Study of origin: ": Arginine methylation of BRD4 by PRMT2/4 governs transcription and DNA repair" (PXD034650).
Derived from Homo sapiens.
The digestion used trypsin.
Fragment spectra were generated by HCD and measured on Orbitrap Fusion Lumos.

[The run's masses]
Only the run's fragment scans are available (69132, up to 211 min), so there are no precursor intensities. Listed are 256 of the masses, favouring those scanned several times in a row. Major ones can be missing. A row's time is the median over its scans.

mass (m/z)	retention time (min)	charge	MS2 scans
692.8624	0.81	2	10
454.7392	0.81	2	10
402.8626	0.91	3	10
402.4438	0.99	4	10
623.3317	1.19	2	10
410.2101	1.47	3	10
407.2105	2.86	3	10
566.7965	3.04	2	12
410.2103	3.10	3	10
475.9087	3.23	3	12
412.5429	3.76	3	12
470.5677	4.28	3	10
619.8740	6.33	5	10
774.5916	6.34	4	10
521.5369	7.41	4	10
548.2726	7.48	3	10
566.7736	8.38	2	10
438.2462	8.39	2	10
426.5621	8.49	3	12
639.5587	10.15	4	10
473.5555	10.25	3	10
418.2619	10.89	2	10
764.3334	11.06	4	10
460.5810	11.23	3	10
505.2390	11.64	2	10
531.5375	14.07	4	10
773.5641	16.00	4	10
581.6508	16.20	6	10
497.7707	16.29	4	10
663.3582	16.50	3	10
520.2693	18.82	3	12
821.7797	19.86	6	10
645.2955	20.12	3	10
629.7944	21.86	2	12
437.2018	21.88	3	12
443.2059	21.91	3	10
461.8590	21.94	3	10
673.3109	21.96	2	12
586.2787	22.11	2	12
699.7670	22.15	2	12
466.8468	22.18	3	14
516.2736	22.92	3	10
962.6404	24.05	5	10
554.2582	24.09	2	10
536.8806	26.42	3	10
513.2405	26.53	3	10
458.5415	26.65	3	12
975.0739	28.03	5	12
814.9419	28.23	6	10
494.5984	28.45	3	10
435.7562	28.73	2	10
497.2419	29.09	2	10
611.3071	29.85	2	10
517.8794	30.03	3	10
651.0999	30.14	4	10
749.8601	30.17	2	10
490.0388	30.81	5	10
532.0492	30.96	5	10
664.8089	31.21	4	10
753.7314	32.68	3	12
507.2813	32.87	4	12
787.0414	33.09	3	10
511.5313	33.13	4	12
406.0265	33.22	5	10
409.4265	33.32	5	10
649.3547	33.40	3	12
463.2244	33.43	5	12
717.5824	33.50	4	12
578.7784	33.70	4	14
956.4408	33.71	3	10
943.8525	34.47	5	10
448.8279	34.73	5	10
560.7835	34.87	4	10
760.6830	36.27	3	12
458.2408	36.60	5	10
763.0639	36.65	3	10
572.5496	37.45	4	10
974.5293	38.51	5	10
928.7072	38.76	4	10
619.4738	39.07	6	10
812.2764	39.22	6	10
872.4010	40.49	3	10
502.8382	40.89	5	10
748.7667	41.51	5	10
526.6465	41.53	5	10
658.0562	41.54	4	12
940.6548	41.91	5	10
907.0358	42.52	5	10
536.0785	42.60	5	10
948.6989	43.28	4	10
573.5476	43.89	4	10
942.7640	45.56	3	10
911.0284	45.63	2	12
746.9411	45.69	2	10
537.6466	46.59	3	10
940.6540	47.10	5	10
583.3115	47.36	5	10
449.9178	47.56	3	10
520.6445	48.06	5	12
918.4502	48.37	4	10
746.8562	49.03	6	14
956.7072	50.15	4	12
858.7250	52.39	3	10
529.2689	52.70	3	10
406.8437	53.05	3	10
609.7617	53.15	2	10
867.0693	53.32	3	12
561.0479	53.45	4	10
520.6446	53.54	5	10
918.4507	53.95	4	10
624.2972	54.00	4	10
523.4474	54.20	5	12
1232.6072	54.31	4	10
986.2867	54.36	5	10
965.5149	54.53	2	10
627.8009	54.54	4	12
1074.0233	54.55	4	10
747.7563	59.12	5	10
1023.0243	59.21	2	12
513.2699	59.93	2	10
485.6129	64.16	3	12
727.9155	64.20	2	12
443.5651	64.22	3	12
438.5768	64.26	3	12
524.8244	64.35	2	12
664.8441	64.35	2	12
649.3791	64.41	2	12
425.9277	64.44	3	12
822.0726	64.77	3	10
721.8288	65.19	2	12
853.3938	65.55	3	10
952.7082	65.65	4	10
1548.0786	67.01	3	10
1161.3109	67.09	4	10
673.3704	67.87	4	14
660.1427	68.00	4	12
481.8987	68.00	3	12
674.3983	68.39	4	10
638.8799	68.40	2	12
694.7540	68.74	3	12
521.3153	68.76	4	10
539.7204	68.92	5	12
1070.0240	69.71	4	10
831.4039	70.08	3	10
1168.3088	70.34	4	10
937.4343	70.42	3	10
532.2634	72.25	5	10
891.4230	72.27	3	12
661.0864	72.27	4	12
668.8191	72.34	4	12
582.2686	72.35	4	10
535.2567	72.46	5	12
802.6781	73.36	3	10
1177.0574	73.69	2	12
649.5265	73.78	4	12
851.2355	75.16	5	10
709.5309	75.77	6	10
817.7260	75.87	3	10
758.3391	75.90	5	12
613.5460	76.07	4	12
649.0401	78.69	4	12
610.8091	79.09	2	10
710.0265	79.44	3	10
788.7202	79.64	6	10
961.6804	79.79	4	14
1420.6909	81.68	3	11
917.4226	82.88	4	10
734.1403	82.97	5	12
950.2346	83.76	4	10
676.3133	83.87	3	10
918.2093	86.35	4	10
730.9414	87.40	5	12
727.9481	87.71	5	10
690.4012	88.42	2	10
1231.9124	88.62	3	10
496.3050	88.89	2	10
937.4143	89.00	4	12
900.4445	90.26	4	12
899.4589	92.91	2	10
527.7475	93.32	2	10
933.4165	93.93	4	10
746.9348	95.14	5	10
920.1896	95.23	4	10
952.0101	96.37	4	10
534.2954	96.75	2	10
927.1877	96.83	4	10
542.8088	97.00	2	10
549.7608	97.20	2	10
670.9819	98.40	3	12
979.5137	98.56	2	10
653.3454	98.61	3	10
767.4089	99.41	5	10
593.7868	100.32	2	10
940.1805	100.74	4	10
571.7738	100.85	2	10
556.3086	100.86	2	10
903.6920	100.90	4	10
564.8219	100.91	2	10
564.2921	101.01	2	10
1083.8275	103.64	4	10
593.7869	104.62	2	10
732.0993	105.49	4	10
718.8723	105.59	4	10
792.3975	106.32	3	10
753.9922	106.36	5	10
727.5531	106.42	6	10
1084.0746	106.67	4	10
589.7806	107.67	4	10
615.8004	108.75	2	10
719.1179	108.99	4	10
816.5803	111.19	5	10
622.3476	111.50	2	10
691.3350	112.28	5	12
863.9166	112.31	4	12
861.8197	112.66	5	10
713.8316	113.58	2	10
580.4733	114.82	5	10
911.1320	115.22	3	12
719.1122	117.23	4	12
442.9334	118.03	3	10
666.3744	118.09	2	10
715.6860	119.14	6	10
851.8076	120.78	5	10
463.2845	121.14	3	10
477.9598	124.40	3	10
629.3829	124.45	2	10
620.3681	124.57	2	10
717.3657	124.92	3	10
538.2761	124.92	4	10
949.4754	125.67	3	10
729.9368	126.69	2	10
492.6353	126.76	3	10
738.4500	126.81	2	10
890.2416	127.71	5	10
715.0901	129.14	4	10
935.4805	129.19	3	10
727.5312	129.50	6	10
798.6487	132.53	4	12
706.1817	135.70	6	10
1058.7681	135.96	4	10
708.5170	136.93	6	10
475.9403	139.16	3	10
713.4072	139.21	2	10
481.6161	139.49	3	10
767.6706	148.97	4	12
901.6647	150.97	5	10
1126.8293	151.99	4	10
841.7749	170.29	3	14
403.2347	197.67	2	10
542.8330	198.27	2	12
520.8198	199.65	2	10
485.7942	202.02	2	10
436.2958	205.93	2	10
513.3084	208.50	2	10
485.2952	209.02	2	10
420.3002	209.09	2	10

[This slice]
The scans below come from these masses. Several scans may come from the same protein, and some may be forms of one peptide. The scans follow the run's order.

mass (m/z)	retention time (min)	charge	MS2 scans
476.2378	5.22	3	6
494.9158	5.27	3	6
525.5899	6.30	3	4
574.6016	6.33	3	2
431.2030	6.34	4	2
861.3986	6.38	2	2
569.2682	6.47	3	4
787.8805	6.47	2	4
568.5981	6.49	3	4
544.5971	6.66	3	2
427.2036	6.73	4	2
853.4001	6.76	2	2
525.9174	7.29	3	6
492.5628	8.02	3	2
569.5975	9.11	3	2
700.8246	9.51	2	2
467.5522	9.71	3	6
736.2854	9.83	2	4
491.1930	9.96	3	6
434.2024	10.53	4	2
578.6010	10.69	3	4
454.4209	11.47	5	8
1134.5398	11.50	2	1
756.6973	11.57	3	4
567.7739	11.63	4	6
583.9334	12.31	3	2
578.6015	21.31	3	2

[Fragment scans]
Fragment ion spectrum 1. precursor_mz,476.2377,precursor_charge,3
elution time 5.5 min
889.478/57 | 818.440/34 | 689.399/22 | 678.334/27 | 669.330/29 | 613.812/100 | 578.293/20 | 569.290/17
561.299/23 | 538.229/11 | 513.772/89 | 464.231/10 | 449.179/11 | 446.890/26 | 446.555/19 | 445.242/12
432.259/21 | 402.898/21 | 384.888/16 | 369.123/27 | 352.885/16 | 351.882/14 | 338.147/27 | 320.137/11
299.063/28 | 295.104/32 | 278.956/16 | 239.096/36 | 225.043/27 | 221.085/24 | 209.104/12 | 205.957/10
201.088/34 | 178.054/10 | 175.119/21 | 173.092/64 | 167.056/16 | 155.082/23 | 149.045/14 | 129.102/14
Annotation:
  175.12 y1 +R
  432.26 y3 +KE
  561.30 y4 +E
  689.40 y5 +K
  818.44 y6 +E
  889.48 y7 +A
  445.24 y7 2+
  513.77 y8 2+ +H
  578.29 y9 2+ +E
  613.81 y10 2+ +A
  678.33 y11 2+ +Q(deam)
  201.09 b2 +AQ(deam)
  538.23 b5 +AEH
  569.29 y9-H2O 2+
  669.33 y11-H2O 2+
  173.09 a2
  209.10 HA internal
  320.14 AEH-H2O internal
  338.15 AEH internal
Matches: {"AQ(deam)AEHAEKEKER": "firm, 99%"}
From: Bromodomain-containing protein 4 (BRD4, O60885)

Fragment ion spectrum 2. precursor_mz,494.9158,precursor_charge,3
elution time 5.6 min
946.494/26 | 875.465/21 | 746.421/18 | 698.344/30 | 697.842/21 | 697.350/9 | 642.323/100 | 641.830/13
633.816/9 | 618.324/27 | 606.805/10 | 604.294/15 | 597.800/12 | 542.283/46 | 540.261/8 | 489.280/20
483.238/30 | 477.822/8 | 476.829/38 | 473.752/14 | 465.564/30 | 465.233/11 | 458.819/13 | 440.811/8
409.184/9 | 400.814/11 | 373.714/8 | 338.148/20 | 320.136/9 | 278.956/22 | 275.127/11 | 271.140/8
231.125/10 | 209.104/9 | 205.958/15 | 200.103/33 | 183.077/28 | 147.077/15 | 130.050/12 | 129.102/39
Annotation:
  489.28 y3 +K(cam)ER
  618.32 y4 +E
  746.42 y5 +K
  373.71 y5 2+
  875.47 y6 +E
  946.49 y7 +A
  473.75 y7 2+
  542.28 y8 2+ +H
  606.81 y9 2+ +E
  642.32 y10 2+ +A
  200.10 b2 +AQ
  271.14 b3 +A
  465.23 y7-NH3 2+
  597.80 y9-H2O 2+
  633.82 y10-NH3 2+
  697.35 y11-H2O 2+
  697.84 y11-NH3 2+
  183.08 b2-NH3
  209.10 HA internal
  320.14 AEH-H2O internal
  338.15 AEH internal
  409.18 AEHA internal
  698.34 y11-NH3 2+ iso1
Matches: {"AQAEHAEKEK(cam)ER": "tentative, 40%", "AQAEHAEKEKE(cam)R": "speculative, 30%"}
From: Bromodomain-containing protein 4 (BRD4, O60885), if the peptide is right

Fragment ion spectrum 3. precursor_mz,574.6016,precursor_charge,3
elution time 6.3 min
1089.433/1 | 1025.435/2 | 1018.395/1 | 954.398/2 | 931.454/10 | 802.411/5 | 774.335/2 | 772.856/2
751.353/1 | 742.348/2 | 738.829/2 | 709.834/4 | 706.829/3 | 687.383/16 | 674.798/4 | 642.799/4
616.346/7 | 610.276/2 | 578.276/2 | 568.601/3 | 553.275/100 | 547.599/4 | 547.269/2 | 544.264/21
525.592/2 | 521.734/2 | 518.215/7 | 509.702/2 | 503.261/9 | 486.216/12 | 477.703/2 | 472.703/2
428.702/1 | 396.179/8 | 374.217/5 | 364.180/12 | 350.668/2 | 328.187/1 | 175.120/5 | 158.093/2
Annotation:
  175.12 y1 +R
  374.22 y3 +QA
  503.26 y4 +E
  616.35 y5 +L
  687.38 y6 +A
  802.41 y7 +D
  931.45 y8 +E
  709.83 y12 2+
  525.59 y13 3+ +R
  396.18 b6 2+
  518.22 b8 2+ +ED
  610.28 b10 2+ +AL
  674.80 b11 2+ +E
  738.83 b12 2+ +Q
  158.09 y1-NH3
  1018.40 b8-NH3
  509.70 b8-NH3 2+
  1089.43 b9-NH3
  553.28 precursor-CH4SO 3+
  568.60 precursor-H2O 3+
Matches: {"M(ox)RSREDEDALEQAR": "firm, 99%"}
From: Bromodomain-containing protein 4 (BRD4, O60885)

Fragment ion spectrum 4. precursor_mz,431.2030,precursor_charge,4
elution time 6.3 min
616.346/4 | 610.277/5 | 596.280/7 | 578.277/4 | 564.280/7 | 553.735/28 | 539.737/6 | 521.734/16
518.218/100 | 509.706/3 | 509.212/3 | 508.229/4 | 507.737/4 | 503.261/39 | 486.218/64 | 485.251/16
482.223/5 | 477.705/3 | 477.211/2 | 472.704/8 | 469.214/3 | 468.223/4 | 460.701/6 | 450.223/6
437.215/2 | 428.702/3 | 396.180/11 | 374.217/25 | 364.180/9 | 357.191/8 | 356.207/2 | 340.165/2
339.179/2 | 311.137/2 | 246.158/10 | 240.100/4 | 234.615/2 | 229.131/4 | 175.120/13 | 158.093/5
The same neutral mass as scan 3, at another charge and at about the same time. The peaks in common include scan 3's b6 2+, b8 2+, b10 2+, y1, y3, y4 and y5.
Annotation:
  175.12 y1 +R
  246.16 y2 +A
  374.22 y3 +Q
  503.26 y4 +E
  616.35 y5 +L
  396.18 b6 2+
  460.70 b7 2+ +E
  518.22 b8 2+ +D
  553.74 b9 2+ +A
  610.28 b10 2+ +L
  158.09 y1-NH3
  229.13 y2-NH3
  356.21 y3-H2O
  357.19 y3-NH3
  485.25 y4-H2O
  509.21 b8-H2O 2+
  509.71 b8-NH3 2+
Matches: {"M(ox)RSREDEDALEQAR": "firm, 99%"}
From: Bromodomain-containing protein 4 (BRD4, O60885)

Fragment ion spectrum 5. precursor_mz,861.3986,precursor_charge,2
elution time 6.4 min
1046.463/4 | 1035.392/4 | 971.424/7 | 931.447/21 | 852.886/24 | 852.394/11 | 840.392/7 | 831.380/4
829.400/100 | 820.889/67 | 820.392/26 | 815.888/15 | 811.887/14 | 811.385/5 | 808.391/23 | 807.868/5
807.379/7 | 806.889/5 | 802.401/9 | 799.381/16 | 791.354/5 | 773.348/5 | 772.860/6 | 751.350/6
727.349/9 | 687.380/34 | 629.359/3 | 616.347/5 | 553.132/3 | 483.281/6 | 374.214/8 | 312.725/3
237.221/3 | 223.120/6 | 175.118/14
The same neutral mass as scan 4, at another charge and at about the same time. Shared peaks include that scan's y1, y3 and y5.
Annotation:
  175.12 y1 +R
  374.21 y3 +QA
  616.35 y5 +LE
  687.38 y6 +A
  802.40 y7 +D
  931.45 y8 +E
  1046.46 y9 +D
  791.35 b6
  483.28 b4-CH4SO
  727.35 b6-CH4SO
  773.35 b6-H2O
  829.40 precursor-CH4SO 2+
  852.39 precursor-H2O 2+
  852.89 precursor-NH3 2+
Matches: {"M(ox)RSREDEDALEQAR": "firm, 99%"}
From: Bromodomain-containing protein 4 (BRD4, O60885)

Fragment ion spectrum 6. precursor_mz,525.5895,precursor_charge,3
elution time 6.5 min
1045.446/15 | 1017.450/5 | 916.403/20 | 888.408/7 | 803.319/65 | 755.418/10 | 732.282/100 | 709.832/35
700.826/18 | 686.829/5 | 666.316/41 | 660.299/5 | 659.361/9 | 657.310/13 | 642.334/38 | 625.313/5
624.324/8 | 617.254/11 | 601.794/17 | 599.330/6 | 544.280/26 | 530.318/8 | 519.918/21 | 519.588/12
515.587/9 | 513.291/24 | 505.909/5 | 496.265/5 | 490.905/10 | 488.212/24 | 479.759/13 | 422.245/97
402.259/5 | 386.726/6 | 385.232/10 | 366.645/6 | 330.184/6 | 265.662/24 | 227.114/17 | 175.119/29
Annotation:
  175.12 y1 +R
  402.26 y3 +AR
  530.32 y4 +Q
  265.66 y4 2+
  659.36 y5 +E
  330.18 y5 2+
  386.73 y6 2+ +L
  422.25 y7 2+ +A
  479.76 y8 2+ +D
  544.28 y9 2+ +E
  601.79 y10 2+ +D
  666.32 y11 2+ +E
  488.21 b4
  617.25 b5 +E
  732.28 b6 +D
  366.65 b6 2+
  803.32 b7 +A
  916.40 b8 +L
  1045.45 b9 +E
  700.83 b12 2+ +QAR
  385.23 y3-NH3
  513.29 y4-NH3
  642.33 y5-NH3
  755.42 y6-NH3
  657.31 y11-H2O 2+
  227.11 b2-NH3
  888.41 a8
  1017.45 a9
  519.59 precursor-H2O 3+
  519.92 precursor-NH3 3+
Matches: {"SREDEDALEQARR": "firm, 99%"}
From: Bromodomain-containing protein 4 (BRD4, O60885)

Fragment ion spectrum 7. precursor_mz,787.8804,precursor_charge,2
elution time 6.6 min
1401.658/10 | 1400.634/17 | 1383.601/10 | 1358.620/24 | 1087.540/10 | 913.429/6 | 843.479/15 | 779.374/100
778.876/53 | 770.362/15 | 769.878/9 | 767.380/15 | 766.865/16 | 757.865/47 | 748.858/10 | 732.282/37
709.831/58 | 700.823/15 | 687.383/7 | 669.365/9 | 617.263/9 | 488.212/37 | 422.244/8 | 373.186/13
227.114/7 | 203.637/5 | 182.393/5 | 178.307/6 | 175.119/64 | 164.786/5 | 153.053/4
Same neutral mass as scan 6, in a different charge state and at about the same time. Recurring here: that scan's b4, b5, b6, b12 2+, y1 and y7 2+.
Annotation:
  175.12 y1 +R
  843.48 y7
  422.24 y7 2+
  1087.54 y9 +ED
  373.19 b3 +SRE
  488.21 b4 +D
  617.26 b5 +E
  732.28 b6 +D
  1400.63 b12
  700.82 b12 2+
  227.11 b2-NH3
  1383.60 b12-NH3
  778.88 precursor-H2O 2+
  779.37 precursor-NH3 2+
Matches: {"SREDEDALEQARR": "good, 90%"}
From: Bromodomain-containing protein 4 (BRD4, O60885)

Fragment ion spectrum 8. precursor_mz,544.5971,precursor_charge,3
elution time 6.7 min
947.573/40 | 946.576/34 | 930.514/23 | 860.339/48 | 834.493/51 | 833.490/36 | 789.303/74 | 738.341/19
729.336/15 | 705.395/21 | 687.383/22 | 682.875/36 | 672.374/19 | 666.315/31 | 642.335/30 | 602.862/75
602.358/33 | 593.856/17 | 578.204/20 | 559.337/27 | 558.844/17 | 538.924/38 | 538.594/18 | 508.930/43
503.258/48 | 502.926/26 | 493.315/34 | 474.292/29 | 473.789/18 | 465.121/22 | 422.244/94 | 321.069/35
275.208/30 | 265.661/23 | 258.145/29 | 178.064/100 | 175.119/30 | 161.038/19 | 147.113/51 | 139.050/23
Annotation: none made
Matches: no peptide assigned

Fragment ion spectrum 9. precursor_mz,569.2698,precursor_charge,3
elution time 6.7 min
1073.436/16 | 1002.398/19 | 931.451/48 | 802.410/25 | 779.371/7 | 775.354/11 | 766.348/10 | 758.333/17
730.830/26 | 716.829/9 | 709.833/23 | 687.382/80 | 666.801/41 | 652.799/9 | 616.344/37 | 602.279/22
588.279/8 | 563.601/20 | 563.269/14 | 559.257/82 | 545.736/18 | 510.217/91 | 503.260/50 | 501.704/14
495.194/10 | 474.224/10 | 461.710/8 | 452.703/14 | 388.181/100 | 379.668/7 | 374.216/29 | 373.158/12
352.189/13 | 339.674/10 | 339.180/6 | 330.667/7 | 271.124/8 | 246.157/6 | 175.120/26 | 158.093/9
Relative to scan 5, the neutral mass is about 16.00 Da lighter. The peaks in common include that scan's y1, y3, y5, y6, y7 and y8. Moved by the same mass: that scan's b6 to 775.35.
Annotation:
  175.12 y1 +R
  246.16 y2 +A
  374.22 y3 +Q
  503.26 y4 +E
  616.34 y5 +L
  687.38 y6 +A
  802.41 y7 +D
  931.45 y8 +E
  709.83 y12 2+
  330.67 b5 2+
  775.35 b6 +D
  388.18 b6 2+
  452.70 b7 2+ +E
  510.22 b8 2+ +D
  545.74 b9 2+ +A
  602.28 b10 2+ +L
  666.80 b11 2+ +E
  730.83 b12 2+ +Q
  766.35 b13 2+ +A
  158.09 y1-NH3
  779.37 y13-NH3 2+
  271.12 b2-NH3
  758.33 b6-NH3
  379.67 b6-NH3 2+
  1002.40 b8-NH3
  501.70 b8-NH3 2+
  1073.44 b9-NH3
  563.27 precursor-H2O 3+
  563.60 precursor-NH3 3+
Matches: {"MRSREDEDALEQAR": "firm, 99%"}
From: Bromodomain-containing protein 4 (BRD4, O60885)

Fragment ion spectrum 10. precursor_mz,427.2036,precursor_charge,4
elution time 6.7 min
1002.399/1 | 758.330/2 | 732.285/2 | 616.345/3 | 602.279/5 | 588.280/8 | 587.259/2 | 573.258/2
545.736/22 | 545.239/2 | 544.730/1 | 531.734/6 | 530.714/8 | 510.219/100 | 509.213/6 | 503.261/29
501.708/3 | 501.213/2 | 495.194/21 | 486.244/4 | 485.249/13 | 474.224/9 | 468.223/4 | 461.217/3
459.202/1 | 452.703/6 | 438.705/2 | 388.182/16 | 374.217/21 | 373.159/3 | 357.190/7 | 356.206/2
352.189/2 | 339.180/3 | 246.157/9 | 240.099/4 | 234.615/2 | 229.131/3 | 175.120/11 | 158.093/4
The same neutral mass as scan 9, in a different charge state and at about the same time. Shared peaks include scan 9's b8 2+, b9 2+, b10 2+, y1, y2, y3, y4 and y5.
Annotation:
  175.12 y1 +R
  246.16 y2 +A
  374.22 y3 +Q
  503.26 y4 +E
  616.35 y5 +L
  388.18 b6 2+
  452.70 b7 2+ +E
  510.22 b8 2+ +D
  545.74 b9 2+ +A
  602.28 b10 2+ +L
  158.09 y1-NH3
  229.13 y2-NH3
  356.21 y3-H2O
  357.19 y3-NH3
  485.25 y4-H2O
  758.33 b6-NH3
  1002.40 b8-NH3
  501.21 b8-H2O 2+
  501.71 b8-NH3 2+
Matches: {"MRSREDEDALEQAR": "firm, 99%"}
From: Bromodomain-containing protein 4 (BRD4, O60885)

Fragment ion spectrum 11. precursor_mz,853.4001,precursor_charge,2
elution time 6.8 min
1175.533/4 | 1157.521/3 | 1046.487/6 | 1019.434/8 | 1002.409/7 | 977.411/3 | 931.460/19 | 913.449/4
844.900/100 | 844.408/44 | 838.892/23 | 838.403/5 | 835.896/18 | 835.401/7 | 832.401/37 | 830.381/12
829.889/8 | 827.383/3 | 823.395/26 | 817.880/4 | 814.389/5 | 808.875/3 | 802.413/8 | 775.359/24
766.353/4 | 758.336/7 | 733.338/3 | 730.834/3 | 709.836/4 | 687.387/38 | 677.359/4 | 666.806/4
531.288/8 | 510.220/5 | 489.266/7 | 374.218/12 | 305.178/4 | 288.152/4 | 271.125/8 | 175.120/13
Same neutral mass as scan 10, in a different charge state and at about the same time. Shared peaks include that scan's b8 2+, y1 and y3.
Annotation:
  175.12 y1 +R
  374.22 y3 +QA
  687.39 y6 +ALE
  802.41 y7 +D
  931.46 y8 +E
  1046.49 y9 +D
  1175.53 y10 +E
  709.84 y12 2+ +SR
  288.15 b2 +MR
  531.29 b4 +SR
  775.36 b6 +ED
  1019.43 b8 +ED
  510.22 b8 2+
  666.81 b11 2+ +ALE
  730.83 b12 2+ +Q
  766.35 b13 2+ +A
  913.45 y8-H2O
  1157.52 y10-H2O
  271.13 b2-NH3
  758.34 b6-NH3
  1002.41 b8-NH3
  844.41 precursor-H2O 2+
  844.90 precursor-NH3 2+
Matches: {"MRSREDEDALEQAR": "firm, 99%"}
From: Bromodomain-containing protein 4 (BRD4, O60885)

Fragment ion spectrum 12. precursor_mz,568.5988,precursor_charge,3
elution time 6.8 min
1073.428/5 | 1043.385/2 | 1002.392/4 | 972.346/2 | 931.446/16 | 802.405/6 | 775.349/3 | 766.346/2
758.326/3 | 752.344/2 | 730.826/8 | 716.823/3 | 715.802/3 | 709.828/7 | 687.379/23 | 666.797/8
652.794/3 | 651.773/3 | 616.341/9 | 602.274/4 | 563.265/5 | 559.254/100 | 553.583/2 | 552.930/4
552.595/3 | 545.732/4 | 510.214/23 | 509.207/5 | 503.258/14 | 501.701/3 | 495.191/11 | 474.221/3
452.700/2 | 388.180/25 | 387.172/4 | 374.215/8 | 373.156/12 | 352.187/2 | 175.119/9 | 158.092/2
Annotation:
  175.12 y1 +R
  374.22 y3 +QA
  503.26 y4 +E
  616.34 y5 +L
  687.38 y6 +A
  802.41 y7 +D
  931.45 y8 +E
  387.17 b6 2+
  509.21 b8 2+ +ED
  158.09 y1-NH3
Matches: {"M(ox)RS(-h2o)REDEDALEQAR": "tentative, 40%", "M(ox)RSRED(-h2o)EDALEQAR": "speculative, 30%", "M(ox)RSRE(-h2o)DEDALEQAR": "speculative, 15%"}
From: Bromodomain-containing protein 4 (BRD4, O60885), if the peptide is right

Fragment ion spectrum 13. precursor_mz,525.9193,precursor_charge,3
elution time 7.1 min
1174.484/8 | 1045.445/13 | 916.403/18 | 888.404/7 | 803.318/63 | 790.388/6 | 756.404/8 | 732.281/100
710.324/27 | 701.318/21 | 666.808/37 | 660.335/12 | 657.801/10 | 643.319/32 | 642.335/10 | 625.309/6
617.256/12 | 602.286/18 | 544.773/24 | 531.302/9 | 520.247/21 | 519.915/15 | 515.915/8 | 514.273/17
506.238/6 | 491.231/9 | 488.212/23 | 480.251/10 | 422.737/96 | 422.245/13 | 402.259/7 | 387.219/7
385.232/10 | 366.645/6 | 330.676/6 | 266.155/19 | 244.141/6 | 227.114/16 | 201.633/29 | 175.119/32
Relative to scan 6, the neutral mass is about 0.99 Da heavier. The peaks in common include scan 6's b5, b6, b6 2+, b7, b8, b9, y1 and y3. Moved by the same mass, divided by the ion's charge: that scan's b12 2+ to 701.32, y4 to 531.30, y4 2+ to 266.16, y5 2+ to 330.68, y6 2+ to 387.22.
Annotation:
  175.12 y1 +R
  402.26 y3 +AR
  201.63 y3 2+
  531.30 y4 +Q(deam)
  266.16 y4 2+
  330.68 y5 2+ +E
  387.22 y6 2+ +L
  422.74 y7 2+ +A
  480.25 y8 2+ +D
  544.77 y9 2+ +E
  602.29 y10 2+ +D
  666.81 y11 2+ +E
  244.14 b2 +SR
  488.21 b4 +ED
  617.26 b5 +E
  732.28 b6 +D
  366.65 b6 2+
  803.32 b7 +A
  916.40 b8 +L
  1045.45 b9 +E
  1174.48 b10 +Q(deam)
  701.32 b12 2+ +AR
  385.23 y3-NH3
  514.27 y4-NH3
  642.34 y5-H2O
  643.32 y5-NH3
  756.40 y6-NH3
  657.80 y11-H2O 2+
  227.11 b2-NH3
  888.40 a8
  519.92 precursor-H2O 3+
  520.25 precursor-NH3 3+
Matches: {"SREDEDALEQ(deam)ARR": "firm, 99%"}
From: Bromodomain-containing protein 4 (BRD4, O60885)

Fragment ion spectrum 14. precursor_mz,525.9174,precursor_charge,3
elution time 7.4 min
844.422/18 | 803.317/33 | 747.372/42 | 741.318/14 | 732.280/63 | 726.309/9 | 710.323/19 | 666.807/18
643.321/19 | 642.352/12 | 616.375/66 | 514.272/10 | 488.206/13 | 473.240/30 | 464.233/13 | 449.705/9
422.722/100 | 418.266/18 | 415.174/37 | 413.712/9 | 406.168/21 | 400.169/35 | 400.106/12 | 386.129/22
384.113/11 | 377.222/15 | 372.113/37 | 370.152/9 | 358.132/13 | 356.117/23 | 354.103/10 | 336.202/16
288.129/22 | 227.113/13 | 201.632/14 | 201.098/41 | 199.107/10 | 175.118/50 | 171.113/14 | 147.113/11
The same precursor as scan 13 and at about the same time. Shared peaks include scan 13's b4, b6, b7, y1, y3 2+ and y11 2+.
Annotation:
  175.12 y1 +R
  201.63 y3 2+ +AR
  666.81 y11 2+
  488.21 b4
  732.28 b6 +ED
  803.32 b7 +A
  514.27 y4-NH3
  643.32 y5-NH3
  227.11 b2-NH3
  358.13 b6-NH3 2+
Matches: {"SREDEDALEQ(deam)ARR": "good, 95%"}
From: Bromodomain-containing protein 4 (BRD4, O60885)

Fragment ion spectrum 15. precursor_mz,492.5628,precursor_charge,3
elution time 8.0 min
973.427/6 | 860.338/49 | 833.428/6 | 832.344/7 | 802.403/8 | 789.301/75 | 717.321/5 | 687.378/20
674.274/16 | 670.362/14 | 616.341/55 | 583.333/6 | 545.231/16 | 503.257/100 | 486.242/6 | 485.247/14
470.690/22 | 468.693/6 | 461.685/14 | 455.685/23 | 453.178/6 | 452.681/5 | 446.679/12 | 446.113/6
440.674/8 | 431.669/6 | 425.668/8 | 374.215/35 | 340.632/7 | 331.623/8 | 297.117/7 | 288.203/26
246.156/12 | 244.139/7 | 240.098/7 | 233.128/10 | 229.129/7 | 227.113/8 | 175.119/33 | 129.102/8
Annotation:
  175.12 y1 +R
  246.16 y2 +A
  374.22 y3 +Q
  503.26 y4 +E
  616.34 y5 +L
  687.38 y6 +A
  802.40 y7 +D
  244.14 b2 +SR
  545.23 b4 +ED(cam)
  674.27 b5 +E
  789.30 b6 +D
  860.34 b7 +A
  973.43 b8 +L
  229.13 y2-NH3
  485.25 y4-H2O
  227.11 b2-NH3
  832.34 a7
Matches: {"SRED(cam)EDALEQAR": "speculative, 35%", "SRE(cam)DEDALEQAR": "speculative, 30%", "(cam)-SREDEDALEQAR": "speculative, 5%"}
From: Bromodomain-containing protein 4 (BRD4, O60885), if the peptide is right

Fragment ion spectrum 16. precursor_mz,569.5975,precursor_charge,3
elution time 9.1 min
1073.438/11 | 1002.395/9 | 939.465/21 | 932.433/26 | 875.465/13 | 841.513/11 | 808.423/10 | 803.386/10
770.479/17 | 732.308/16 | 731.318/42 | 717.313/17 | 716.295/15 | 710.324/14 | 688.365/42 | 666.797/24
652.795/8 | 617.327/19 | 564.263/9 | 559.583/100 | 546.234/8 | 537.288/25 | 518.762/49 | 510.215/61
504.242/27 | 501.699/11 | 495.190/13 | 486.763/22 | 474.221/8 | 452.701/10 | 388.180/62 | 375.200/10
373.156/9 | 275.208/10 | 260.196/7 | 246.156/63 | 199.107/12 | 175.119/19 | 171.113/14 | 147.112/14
Compared with scan 9, this peptide measures about 0.98 Da heavier. The peaks in common include scan 9's b6 2+, b7 2+, b8 2+, b11 2+, y1 and y2. Moved by the same mass, divided by the ion's charge: scan 9's b12 2+ to 731.32, y3 to 375.20, y4 to 504.24, y5 to 617.33, y6 to 688.37.
Annotation:
  175.12 y1 +R
  246.16 y2 +A
  375.20 y3 +Q(deam)
  504.24 y4 +E
  617.33 y5 +L
  688.37 y6 +A
  803.39 y7 +D
  932.43 y8 +E
  710.32 y12 2+
  388.18 b6 2+
  452.70 b7 2+ +E
  510.22 b8 2+ +D
  666.80 b11 2+ +ALE
  731.32 b12 2+ +Q(deam)
  1002.40 b8-NH3
  501.70 b8-NH3 2+
  1073.44 b9-NH3
Matches: {"MRSREDEDALEQ(deam)AR": "firm, 99%"}
From: Bromodomain-containing protein 4 (BRD4, O60885)

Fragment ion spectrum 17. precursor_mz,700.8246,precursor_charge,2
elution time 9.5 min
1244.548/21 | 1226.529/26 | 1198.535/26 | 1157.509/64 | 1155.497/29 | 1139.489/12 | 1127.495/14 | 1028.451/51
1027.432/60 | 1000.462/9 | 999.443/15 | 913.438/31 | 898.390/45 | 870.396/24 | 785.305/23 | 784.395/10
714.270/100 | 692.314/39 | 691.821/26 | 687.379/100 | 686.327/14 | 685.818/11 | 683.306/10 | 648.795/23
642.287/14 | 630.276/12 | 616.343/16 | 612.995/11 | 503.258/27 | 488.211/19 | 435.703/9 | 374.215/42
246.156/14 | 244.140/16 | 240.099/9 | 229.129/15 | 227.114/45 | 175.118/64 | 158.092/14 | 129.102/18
Against scan 7, the neutral mass is about 174.11 Da lighter. Recurring here: scan 7's b4 and y1. Shifted by that mass: scan 7's b12 to 1226.53 (b11 here), y9 to 913.44 (y8 here).
Annotation:
  175.12 y1 +R
  246.16 y2 +A
  374.22 y3 +Q
  503.26 y4 +E
  616.34 y5 +L
  687.38 y6 +A
  784.40 y7 +D(-h2o)
  913.44 y8 +E
  1157.51 y10 +ED
  244.14 b2 +SR
  488.21 b4 +ED
  714.27 b6 +ED(-h2o)
  785.31 b7 +A
  898.39 b8 +L
  1027.43 b9 +E
  1155.50 b10 +Q
  1226.53 b11 +A
  158.09 y1-NH3
  229.13 y2-NH3
  1139.49 y10-H2O
  648.80 y11-NH3 2+
  227.11 b2-NH3
  870.40 a8
  999.44 a9
  1127.50 a10
  1198.54 a11
  691.82 precursor-H2O 2+
  692.31 precursor-NH3 2+
Matches: {"SREDED(-h2o)ALEQAR": "good, 85%"}
From: Bromodomain-containing protein 4 (BRD4, O60885)

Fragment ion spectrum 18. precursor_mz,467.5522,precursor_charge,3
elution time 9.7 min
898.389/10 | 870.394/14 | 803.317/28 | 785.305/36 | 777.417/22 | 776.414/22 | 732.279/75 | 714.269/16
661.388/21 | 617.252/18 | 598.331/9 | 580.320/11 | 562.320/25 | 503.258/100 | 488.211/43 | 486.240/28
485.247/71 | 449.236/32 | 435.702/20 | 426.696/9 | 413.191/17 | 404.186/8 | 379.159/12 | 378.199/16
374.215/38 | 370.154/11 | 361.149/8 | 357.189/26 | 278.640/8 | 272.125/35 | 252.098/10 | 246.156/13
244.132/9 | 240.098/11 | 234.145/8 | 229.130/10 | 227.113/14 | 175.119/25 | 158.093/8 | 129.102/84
The same neutral mass and time as scan 17, whose b4, b6, b7, b8, y2, y3 and y4 are here too. So this is probably the same peptide, though this scan can't settle it alone.
Annotation: none made
Matches: unassigned

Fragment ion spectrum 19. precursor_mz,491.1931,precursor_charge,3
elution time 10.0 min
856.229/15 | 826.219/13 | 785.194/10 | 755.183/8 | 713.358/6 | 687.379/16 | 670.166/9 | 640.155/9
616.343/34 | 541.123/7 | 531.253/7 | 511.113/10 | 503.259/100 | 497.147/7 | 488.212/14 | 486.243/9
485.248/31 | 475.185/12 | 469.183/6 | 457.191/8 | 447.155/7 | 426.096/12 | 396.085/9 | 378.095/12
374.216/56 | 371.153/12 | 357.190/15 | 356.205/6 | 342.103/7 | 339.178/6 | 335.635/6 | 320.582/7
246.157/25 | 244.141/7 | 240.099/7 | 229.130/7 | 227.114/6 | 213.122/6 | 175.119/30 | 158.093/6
Compared with scan 17, the neutral mass is about 70.92 Da heavier. Shared peaks include that scan's b2, b4, y1, y2, y3, y4, y5 and y6. Shifted by that mass: scan 17's b6 to 785.19, b7 to 856.23.
Annotation:
  175.12 y1 +R
  246.16 y2 +A
  374.22 y3 +Q
  503.26 y4 +E
  616.34 y5 +L
  687.38 y6 +A
  244.14 b2 +SR
  488.21 b4 +ED
  670.17 b5 +E(fe)
  785.19 b6 +D
  856.23 b7 +A
  158.09 y1-NH3
  229.13 y2-NH3
  356.21 y3-H2O
  357.19 y3-NH3
  485.25 y4-H2O
  227.11 b2-NH3
Matches: {"SREDEDALEQAR + an iron(III) ion in place of three protons (+52.911 Da) (site open)": "good, 90%"}
From: Bromodomain-containing protein 4 (BRD4, O60885)

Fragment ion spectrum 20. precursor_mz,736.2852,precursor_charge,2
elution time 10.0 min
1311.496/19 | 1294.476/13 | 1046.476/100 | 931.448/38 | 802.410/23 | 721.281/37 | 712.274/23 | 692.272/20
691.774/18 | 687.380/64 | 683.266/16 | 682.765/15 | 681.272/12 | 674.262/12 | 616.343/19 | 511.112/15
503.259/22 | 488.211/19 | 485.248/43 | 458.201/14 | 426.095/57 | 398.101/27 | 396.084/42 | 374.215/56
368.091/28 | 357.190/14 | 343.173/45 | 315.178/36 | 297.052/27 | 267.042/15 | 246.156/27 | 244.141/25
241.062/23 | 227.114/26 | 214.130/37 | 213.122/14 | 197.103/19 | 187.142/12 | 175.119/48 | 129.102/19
Same neutral mass as scan 19, at another charge and at about the same time. A modification may sit on another residue here, which would move the fragments between the two sites. Recurring here: scan 19's b2, y1, y2, y3, y4, y5 and y6.
Annotation:
  175.12 y1 +R
  246.16 y2 +A
  374.22 y3 +Q
  503.26 y4 +E
  616.34 y5 +L
  687.38 y6 +A
  802.41 y7 +D
  931.45 y8 +E
  1046.48 y9 +D
  244.14 b2 +SR
  426.10 b3 +E(fe)
  357.19 y3-NH3
  485.25 y4-H2O
  227.11 b2-NH3
  398.10 a3
Matches: {"SREDEDALEQAR and an iron(III) ion in place of three protons (+52.911 Da), position not fixed by the fragments": "good, 90%"}
From: Bromodomain-containing protein 4 (BRD4, O60885)

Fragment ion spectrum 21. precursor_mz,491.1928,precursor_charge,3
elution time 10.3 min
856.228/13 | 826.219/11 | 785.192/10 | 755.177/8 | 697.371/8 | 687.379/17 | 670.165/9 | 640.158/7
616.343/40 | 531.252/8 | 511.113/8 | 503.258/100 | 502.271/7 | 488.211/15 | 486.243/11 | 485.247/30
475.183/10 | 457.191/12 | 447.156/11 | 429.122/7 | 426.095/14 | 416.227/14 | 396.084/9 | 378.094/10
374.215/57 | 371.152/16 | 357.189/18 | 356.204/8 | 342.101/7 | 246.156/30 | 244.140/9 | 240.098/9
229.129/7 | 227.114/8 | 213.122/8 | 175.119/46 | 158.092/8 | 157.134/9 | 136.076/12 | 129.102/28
Same neutral mass as scan 20, at another charge and at about the same time. The peaks in common include that scan's b2, b3, y1, y2, y3, y4, y5 and y6.
Annotation:
  175.12 y1 +R
  246.16 y2 +A
  374.22 y3 +Q
  503.26 y4 +E
  616.34 y5 +L
  687.38 y6 +A
  244.14 b2 +SR
  426.10 b3 +E(fe)
  670.17 b5 +DE
  785.19 b6 +D
  856.23 b7 +A
  158.09 y1-NH3
  229.13 y2-NH3
  356.20 y3-H2O
  357.19 y3-NH3
  485.25 y4-H2O
  227.11 b2-NH3
Matches: {"SREDEDALEQAR with an iron(III) ion in place of three protons (+52.911 Da) (unlocalised)": "good, 90%"}
From: Bromodomain-containing protein 4 (BRD4, O60885)

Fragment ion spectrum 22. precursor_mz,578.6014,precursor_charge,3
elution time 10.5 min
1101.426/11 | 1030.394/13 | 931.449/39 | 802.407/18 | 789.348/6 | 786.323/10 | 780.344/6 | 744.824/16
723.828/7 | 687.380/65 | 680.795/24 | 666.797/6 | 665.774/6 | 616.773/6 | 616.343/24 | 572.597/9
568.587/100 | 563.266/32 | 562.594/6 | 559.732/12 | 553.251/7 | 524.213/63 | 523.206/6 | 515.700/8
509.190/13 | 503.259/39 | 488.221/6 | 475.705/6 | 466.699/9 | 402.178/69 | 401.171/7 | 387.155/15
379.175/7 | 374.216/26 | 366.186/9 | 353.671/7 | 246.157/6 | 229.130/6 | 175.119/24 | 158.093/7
Against scan 9, the neutral mass is about 27.99 Da heavier. Recurring here: that scan's y1, y2, y3, y4, y5, y6, y7 and y8. Moved by the same mass, divided by the ion's charge: scan 9's b6 2+ to 402.18, b7 2+ to 466.70, b8 2+ to 524.21, b9 2+ to 559.73, b11 2+ to 680.80.
Annotation:
  175.12 y1 +R
  246.16 y2 +A
  374.22 y3 +Q
  503.26 y4 +E
  616.34 y5 +L
  687.38 y6 +A
  802.41 y7 +D
  931.45 y8 +E
  723.83 y12 2+
  402.18 b6 2+
  466.70 b7 2+ +E
  524.21 b8 2+ +D
  559.73 b9 2+ +A
  680.80 b11 2+ +LE
  744.82 b12 2+ +Q
  780.34 b13 2+ +A
  158.09 y1-NH3
  229.13 y2-NH3
  786.32 b6-NH3
  1030.39 b8-NH3
  515.70 b8-NH3 2+
  1101.43 b9-NH3
  572.60 precursor-H2O 3+
Matches: {"MRS(fo)REDEDALEQAR": "fair, 70%", "(fo)-MRSREDEDALEQAR": "speculative, 15%"}
From: Bromodomain-containing protein 4 (BRD4, O60885)

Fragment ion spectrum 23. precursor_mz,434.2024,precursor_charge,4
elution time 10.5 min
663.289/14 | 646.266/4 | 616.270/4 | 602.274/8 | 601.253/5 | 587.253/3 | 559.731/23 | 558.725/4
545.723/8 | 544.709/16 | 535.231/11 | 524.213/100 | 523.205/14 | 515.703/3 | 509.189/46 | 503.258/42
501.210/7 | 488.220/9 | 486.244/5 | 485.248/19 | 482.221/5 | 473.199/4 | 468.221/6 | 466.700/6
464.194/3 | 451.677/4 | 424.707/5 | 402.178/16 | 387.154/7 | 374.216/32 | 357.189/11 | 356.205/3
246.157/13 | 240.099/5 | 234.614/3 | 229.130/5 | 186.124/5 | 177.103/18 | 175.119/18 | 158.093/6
Against scan 9, the neutral mass is about 27.99 Da heavier. Shared peaks include that scan's y1, y2, y3 and y4. Moved by the same mass, divided by the ion's charge: scan 9's b6 2+ to 402.18, b7 2+ to 466.70, b8 2+ to 524.21, b9 2+ to 559.73, b10 2+ to 616.27.
Annotation:
  175.12 y1 +R
  246.16 y2 +A
  374.22 y3 +Q
  503.26 y4 +E
  402.18 b6 2+
  466.70 b7 2+ +E
  524.21 b8 2+ +D
  559.73 b9 2+ +A
  616.27 b10 2+ +L
  158.09 y1-NH3
  229.13 y2-NH3
  356.21 y3-H2O
  357.19 y3-NH3
  485.25 y4-H2O
  515.70 b8-NH3 2+
Matches: {"(fo)-MRSREDEDALEQAR": "tentative, 50%", "MRS(fo)REDEDALEQAR": "speculative, 30%"}
From: Bromodomain-containing protein 4 (BRD4, O60885)

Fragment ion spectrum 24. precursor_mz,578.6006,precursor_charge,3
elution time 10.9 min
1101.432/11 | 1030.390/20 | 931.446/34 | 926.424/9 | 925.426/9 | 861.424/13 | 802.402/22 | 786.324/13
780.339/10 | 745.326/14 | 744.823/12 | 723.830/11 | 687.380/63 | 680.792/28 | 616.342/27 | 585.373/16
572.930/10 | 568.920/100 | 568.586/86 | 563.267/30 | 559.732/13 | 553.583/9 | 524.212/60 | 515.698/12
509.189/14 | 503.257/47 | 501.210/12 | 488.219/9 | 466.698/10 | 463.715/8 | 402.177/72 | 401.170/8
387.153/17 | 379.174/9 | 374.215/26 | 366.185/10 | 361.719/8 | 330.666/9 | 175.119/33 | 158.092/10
Against scan 9, the neutral mass is about 27.99 Da heavier. Shared peaks include scan 9's y1, y3, y4, y5, y6, y7 and y8. Moved by the same mass, divided by the ion's charge: that scan's b6 2+ to 402.18, b7 2+ to 466.70, b8 2+ to 524.21, b9 2+ to 559.73, b11 2+ to 680.79.
Annotation:
  175.12 y1 +R
  374.22 y3 +QA
  503.26 y4 +E
  616.34 y5 +L
  687.38 y6 +A
  802.40 y7 +D
  931.45 y8 +E
  723.83 y12 2+
  402.18 b6 2+
  466.70 b7 2+ +E
  524.21 b8 2+ +D
  559.73 b9 2+ +A
  680.79 b11 2+ +LE
  744.82 b12 2+ +Q
  780.34 b13 2+ +A
  158.09 y1-NH3
  786.32 b6-NH3
  1030.39 b8-NH3
  515.70 b8-NH3 2+
  1101.43 b9-NH3
  572.93 precursor-NH3 3+
  745.33 b12 2+ iso1
Matches: {"MRS(fo)REDEDALEQAR": "fair, 70%", "(fo)-MRSREDEDALEQAR": "speculative, 10%"}
From: Bromodomain-containing protein 4 (BRD4, O60885), if the peptide is right

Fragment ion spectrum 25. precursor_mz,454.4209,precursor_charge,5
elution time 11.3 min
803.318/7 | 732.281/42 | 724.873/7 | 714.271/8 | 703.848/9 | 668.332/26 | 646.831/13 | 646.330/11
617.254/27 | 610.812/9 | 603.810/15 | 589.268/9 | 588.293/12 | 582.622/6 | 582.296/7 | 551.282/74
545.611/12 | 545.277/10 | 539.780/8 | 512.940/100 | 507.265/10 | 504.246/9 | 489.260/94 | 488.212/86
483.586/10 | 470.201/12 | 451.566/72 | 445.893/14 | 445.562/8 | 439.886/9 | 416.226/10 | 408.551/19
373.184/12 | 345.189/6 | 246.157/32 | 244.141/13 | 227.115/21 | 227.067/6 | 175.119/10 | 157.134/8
Against scan 6, this peptide measures about 693.32 Da heavier. The peaks in common include scan 6's b4, b5, b6, b7 and y1.
Annotation:
  175.12 y1 +R
  246.16 y2 +A
  504.25 y4 +EE
  408.55 y10 3+
  451.57 y11 3+ +E
  489.26 y12 3+ +L
  512.94 y13 3+ +A
  551.28 y14 3+ +D
  244.14 b2 +SR
  373.18 b3 +E
  488.21 b4 +D
  617.25 b5 +E
  732.28 b6 +D
  803.32 b7 +A
  539.78 y9-NH3 2+
  603.81 y10-NH3 2+
  668.33 y11-NH3 2+
  724.87 y12-NH3 2+
  227.12 b2-NH3
  470.20 b4-H2O
  714.27 b6-H2O
  345.19 a3
Matches: {"SREDEDALEQARRAHEEAR": "firm, 99%"}
From: Bromodomain-containing protein 4 (BRD4, O60885)

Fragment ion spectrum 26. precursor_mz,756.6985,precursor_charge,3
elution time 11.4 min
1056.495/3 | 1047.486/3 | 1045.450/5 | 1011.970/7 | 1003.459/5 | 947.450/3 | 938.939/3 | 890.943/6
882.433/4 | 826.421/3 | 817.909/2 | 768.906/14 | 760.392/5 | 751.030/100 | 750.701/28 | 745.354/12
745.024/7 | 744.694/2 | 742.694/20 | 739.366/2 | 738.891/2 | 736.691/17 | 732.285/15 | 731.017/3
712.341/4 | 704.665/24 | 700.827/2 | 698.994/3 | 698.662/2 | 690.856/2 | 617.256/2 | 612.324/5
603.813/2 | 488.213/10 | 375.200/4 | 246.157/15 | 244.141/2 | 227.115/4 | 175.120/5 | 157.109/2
Same neutral mass as scan 25, at another charge and at about the same time. Shared peaks include scan 25's b2, b4, b5, b6, y1 and y2.
Annotation:
  175.12 y1 +R
  246.16 y2 +A
  375.20 y3 +E
  712.34 y6 +AHE
  612.32 y10 2+
  768.91 y13 2+ +ALE
  826.42 y14 2+ +D
  890.94 y15 2+ +E
  244.14 b2 +SR
  488.21 b4 +ED
  617.26 b5 +E
  732.29 b6 +D
  1045.45 b9 +ALE
  700.83 b12 2+ +QAR
  947.45 b16 2+
  1011.97 b17 2+ +E
  1047.49 b18 2+ +A
  157.11 y1-H2O
  603.81 y10-NH3 2+
  760.39 y13-NH3 2+
  817.91 y14-NH3 2+
  882.43 y15-NH3 2+
  227.12 b2-NH3
  938.94 b16-NH3 2+
  1003.46 b17-NH3 2+
  750.70 precursor-H2O 3+
  751.03 precursor-NH3 3+
Matches: {"SREDEDALEQARRAHEEAR": "firm, 99%"}
From: Bromodomain-containing protein 4 (BRD4, O60885)

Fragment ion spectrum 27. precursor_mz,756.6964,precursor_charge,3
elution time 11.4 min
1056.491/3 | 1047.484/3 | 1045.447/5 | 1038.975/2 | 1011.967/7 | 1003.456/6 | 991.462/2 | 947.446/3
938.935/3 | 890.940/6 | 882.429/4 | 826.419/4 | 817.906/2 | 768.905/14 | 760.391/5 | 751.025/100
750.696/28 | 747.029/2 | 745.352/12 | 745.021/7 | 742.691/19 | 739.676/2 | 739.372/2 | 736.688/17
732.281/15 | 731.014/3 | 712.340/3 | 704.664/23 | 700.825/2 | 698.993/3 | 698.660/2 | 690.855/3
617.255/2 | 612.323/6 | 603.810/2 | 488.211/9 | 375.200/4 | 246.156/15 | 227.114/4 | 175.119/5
The same neutral mass as scan 25, in a different charge state and at about the same time. The peaks in common include scan 25's b4, b5, b6, y1 and y2.
Annotation:
  175.12 y1 +R
  246.16 y2 +A
  375.20 y3 +E
  712.34 y6 +AHE
  612.32 y10 2+
  768.91 y13 2+ +ALE
  826.42 y14 2+ +D
  890.94 y15 2+ +E
  488.21 b4
  617.26 b5 +E
  732.28 b6 +D
  1045.45 b9 +ALE
  700.83 b12 2+ +QAR
  947.45 b16 2+
  1011.97 b17 2+ +E
  1047.48 b18 2+ +A
  603.81 y10-NH3 2+
  760.39 y13-NH3 2+
  817.91 y14-NH3 2+
  882.43 y15-NH3 2+
  227.11 b2-NH3
  938.94 b16-NH3 2+
  1003.46 b17-NH3 2+
  1038.98 b18-NH3 2+
  750.70 precursor-H2O 3+
  751.03 precursor-NH3 3+
Matches: {"SREDEDALEQARRAHEEAR": "firm, 99%"}
From: Bromodomain-containing protein 4 (BRD4, O60885)

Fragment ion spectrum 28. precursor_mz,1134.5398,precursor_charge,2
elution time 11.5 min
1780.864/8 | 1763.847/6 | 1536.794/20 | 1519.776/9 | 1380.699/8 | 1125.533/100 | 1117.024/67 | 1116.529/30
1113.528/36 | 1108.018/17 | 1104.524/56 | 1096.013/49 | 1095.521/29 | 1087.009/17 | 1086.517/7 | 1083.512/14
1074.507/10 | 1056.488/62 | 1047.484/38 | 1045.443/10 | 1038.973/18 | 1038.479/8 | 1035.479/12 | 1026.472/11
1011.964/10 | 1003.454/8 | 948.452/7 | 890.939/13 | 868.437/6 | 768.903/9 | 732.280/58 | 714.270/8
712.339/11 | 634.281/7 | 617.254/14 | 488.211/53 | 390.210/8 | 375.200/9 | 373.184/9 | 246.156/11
Same neutral mass as scan 27, at another charge and at about the same time. The peaks in common include scan 27's b9, b17 2+, b18 2+, y2, y3, y6, y13 2+ and y15 2+.
Annotation:
  246.16 y2 +AR
  375.20 y3 +E
  712.34 y6 +AHE
  868.44 y7 +R
  1536.79 y13
  768.90 y13 2+
  1780.86 y15 +ED
  890.94 y15 2+
  948.45 y16 2+ +D
  373.18 b3 +SRE
  488.21 b4 +D
  617.25 b5 +E
  732.28 b6 +D
  1045.44 b9 +ALE
  1011.96 b17 2+
  1047.48 b18 2+ +A
  1519.78 y13-NH3
  1763.85 y15-NH3
  714.27 b6-H2O
  1003.45 b17-NH3 2+
  1038.48 b18-H2O 2+
  1038.97 b18-NH3 2+
  1125.53 precursor-H2O 2+
Matches: {"SREDEDALEQARRAHEEAR": "firm, 99%"}
From: Bromodomain-containing protein 4 (BRD4, O60885)

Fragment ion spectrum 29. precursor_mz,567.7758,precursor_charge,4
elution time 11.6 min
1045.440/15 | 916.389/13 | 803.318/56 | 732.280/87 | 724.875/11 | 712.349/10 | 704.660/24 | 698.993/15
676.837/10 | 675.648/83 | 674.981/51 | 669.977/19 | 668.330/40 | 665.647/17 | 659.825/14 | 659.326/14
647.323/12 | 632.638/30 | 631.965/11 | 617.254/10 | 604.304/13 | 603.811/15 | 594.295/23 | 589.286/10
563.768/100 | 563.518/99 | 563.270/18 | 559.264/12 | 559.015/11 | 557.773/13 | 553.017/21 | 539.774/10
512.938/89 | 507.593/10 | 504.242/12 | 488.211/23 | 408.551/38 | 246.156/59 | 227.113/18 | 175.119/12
Same neutral mass as scan 26, in a different charge state and at about the same time. The peaks in common include that scan's b4, b5, b6, b9, y1 and y2.
Annotation:
  175.12 y1 +R
  246.16 y2 +A
  504.24 y4 +EE
  408.55 y10 3+
  676.84 y11 2+ +E
  512.94 y13 3+ +AL
  594.30 y15 3+ +ED
  632.64 y16 3+ +D
  675.65 y17 3+ +E
  488.21 b4
  617.25 b5 +E
  732.28 b6 +D
  803.32 b7 +A
  1045.44 b9 +LE
  631.97 b16 3+
  674.98 b17 3+ +E
  539.77 y9-NH3 2+
  603.81 y10-NH3 2+
  668.33 y11-NH3 2+
  724.88 y12-NH3 2+
  227.11 b2-NH3
  563.27 precursor-H2O 4+
  563.52 precursor-NH3 4+
  563.77 precursor-NH3 4+ iso1
Matches: {"SREDEDALEQARRAHEEAR": "firm, 99%"}
From: Bromodomain-containing protein 4 (BRD4, O60885)

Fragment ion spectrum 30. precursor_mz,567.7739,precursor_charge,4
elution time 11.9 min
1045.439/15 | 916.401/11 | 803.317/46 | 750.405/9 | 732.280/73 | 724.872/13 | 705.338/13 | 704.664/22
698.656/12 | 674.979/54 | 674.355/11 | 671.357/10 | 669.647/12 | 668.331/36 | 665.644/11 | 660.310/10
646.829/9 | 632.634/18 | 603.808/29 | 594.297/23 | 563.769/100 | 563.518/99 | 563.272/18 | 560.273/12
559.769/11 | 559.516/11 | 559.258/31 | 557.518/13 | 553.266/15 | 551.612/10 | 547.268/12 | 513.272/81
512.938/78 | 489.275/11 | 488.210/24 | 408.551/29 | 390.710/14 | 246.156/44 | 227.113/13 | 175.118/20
The same neutral mass as scan 27, in a different charge state. Shared peaks include that scan's b4, b6, b9, y1 and y2.
Annotation:
  175.12 y1 +R
  246.16 y2 +A
  408.55 y10 3+
  512.94 y13 3+ +ALE
  594.30 y15 3+ +ED
  632.63 y16 3+ +D
  488.21 b4
  732.28 b6 +ED
  803.32 b7 +A
  916.40 b8 +L
  1045.44 b9 +E
  674.98 b17 3+
  698.66 b18 3+ +A
  603.81 y10-NH3 2+
  668.33 y11-NH3 2+
  724.87 y12-NH3 2+
  227.11 b2-NH3
  563.27 precursor-H2O 4+
  563.52 precursor-NH3 4+
  513.27 y13 3+ iso1
  563.77 precursor-NH3 4+ iso1
Matches: {"SREDEDALEQARRAHEEAR": "good, 90%"}
From: Bromodomain-containing protein 4 (BRD4, O60885)

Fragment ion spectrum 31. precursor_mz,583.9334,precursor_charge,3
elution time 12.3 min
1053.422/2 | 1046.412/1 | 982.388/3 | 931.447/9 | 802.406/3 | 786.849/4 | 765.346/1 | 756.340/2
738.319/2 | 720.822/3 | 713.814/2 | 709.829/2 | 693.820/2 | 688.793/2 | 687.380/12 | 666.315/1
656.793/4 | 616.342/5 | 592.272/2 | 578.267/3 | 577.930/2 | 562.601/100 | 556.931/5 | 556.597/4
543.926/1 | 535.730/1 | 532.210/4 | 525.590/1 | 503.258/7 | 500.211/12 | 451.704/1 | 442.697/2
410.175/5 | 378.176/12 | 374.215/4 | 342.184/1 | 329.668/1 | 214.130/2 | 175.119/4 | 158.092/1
Compared with scan 3, this peptide measures about 28.00 Da heavier. Shared peaks include scan 3's y3, y4, y5, y6, y7, y8, y12 2+ and y13 3+. Moved by the same mass, divided by the ion's charge: that scan's b6 2+ to 410.18, b8 2+ to 532.21, b11 2+ to 688.79.
Annotation:
  175.12 y1 +R
  374.22 y3 +QA
  503.26 y4 +E
  616.34 y5 +L
  687.38 y6 +A
  802.41 y7 +D
  931.45 y8 +E
  666.32 y11 2+ +RED
  709.83 y12 2+ +S
  525.59 y13 3+ +R
  410.18 b6 2+
  532.21 b8 2+ +ED
  688.79 b11 2+ +ALE
  158.09 y1-NH3
  562.60 precursor-CH4SO 3+
  577.93 precursor-H2O 3+
  578.27 precursor-H2O 3+ iso1
Matches: {"(fo)-M(ox)RSREDEDALEQAR": "fair, 80%", "M(ox)RS(fo)REDEDALEQAR": "speculative, 10%"}
From: Bromodomain-containing protein 4 (BRD4, O60885)

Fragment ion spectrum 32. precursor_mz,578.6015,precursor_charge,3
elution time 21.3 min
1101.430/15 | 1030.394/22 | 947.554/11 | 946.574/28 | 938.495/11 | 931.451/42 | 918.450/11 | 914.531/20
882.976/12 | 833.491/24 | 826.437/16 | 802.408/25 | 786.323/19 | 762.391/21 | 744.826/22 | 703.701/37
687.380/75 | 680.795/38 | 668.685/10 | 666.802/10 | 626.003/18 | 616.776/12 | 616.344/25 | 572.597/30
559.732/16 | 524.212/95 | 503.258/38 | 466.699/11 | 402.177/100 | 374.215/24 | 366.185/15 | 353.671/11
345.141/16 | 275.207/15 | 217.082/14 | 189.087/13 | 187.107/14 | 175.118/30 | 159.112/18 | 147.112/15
Compared with scan 9, this peptide measures about 28.00 Da heavier. Shared peaks include scan 9's y1, y3, y4, y5, y6, y7 and y8. Shifted by that mass, divided by the ion's charge: that scan's b6 2+ to 402.18, b7 2+ to 466.70, b8 2+ to 524.21, b9 2+ to 559.73, b11 2+ to 680.80.
Annotation:
  175.12 y1 +R
  374.22 y3 +QA
  503.26 y4 +E
  616.34 y5 +L
  687.38 y6 +A
  802.41 y7 +D
  931.45 y8 +E
  402.18 b6 2+
  466.70 b7 2+ +E
  524.21 b8 2+ +D
  559.73 b9 2+ +A
  680.80 b11 2+ +LE
  744.83 b12 2+ +Q
  786.32 b6-NH3
  1030.39 b8-NH3
  1101.43 b9-NH3
  572.60 precursor-H2O 3+
Matches: {"MRS(fo)REDEDALEQAR": "tentative, 55%", "(fo)-MRSREDEDALEQAR": "speculative, 25%"}
From: Bromodomain-containing protein 4 (BRD4, O60885), if the peptide is right

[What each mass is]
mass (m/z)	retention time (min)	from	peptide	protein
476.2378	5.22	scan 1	AQ(deam)AEHAEKEKER	BRD4
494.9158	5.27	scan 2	AQAEHAEKEK(cam)ER (only a guess)	BRD4, if the peptide is right
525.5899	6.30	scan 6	SREDEDALEQARR	BRD4
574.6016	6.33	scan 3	M(ox)RSREDEDALEQAR	BRD4
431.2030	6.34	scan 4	M(ox)RSREDEDALEQAR	BRD4
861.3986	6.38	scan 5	M(ox)RSREDEDALEQAR	BRD4
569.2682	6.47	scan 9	MRSREDEDALEQAR	BRD4
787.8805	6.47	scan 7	SREDEDALEQARR	BRD4
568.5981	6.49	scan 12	M(ox)RS(-h2o)REDEDALEQAR (only a guess)	BRD4, if the peptide is right
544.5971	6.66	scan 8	unknown	-
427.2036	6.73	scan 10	MRSREDEDALEQAR	BRD4
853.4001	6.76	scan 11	MRSREDEDALEQAR	BRD4
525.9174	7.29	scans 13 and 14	SREDEDALEQ(deam)ARR	BRD4
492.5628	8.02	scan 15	SRED(cam)EDALEQAR (only a guess)	BRD4, if the peptide is right
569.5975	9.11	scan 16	MRSREDEDALEQ(deam)AR	BRD4
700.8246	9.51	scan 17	SREDED(-h2o)ALEQAR	BRD4
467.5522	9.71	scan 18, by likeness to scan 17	SREDED(-h2o)ALEQAR	BRD4
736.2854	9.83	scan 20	SREDEDALEQAR, carrying an iron(III) ion in place of three protons (+52.911 Da) at an undetermined site	BRD4
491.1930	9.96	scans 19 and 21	SREDEDALEQAR with an iron(III) ion in place of three protons (+52.911 Da) (unlocalised)	BRD4
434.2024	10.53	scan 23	(fo)-MRSREDEDALEQAR (site uncertain)	BRD4
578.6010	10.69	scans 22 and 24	MRS(fo)REDEDALEQAR (site uncertain)	BRD4
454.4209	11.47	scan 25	SREDEDALEQARRAHEEAR	BRD4
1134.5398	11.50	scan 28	SREDEDALEQARRAHEEAR	BRD4
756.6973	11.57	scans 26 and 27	SREDEDALEQARRAHEEAR	BRD4
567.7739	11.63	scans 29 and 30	SREDEDALEQARRAHEEAR	BRD4
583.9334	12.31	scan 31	(fo)-M(ox)RSREDEDALEQAR (site uncertain)	BRD4
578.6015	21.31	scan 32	MRS(fo)REDEDALEQAR (uncertain)	BRD4, if the peptide is right

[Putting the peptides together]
- Scans 1, 3, 4, 5, 6, 7, 9, 10, 11, 13, 14, 16, 17, 19, 20, 21, 22, 23, 25, 26, 27, 28, 29, 30 and 31: 5 peptides of Bromodomain-containing protein 4 (BRD4, O60885). These scans cover residues 1243-1254 and 1260-1280 of its 1362 residues. Scans 2, 12, 15, 24 and 32 may belong here too.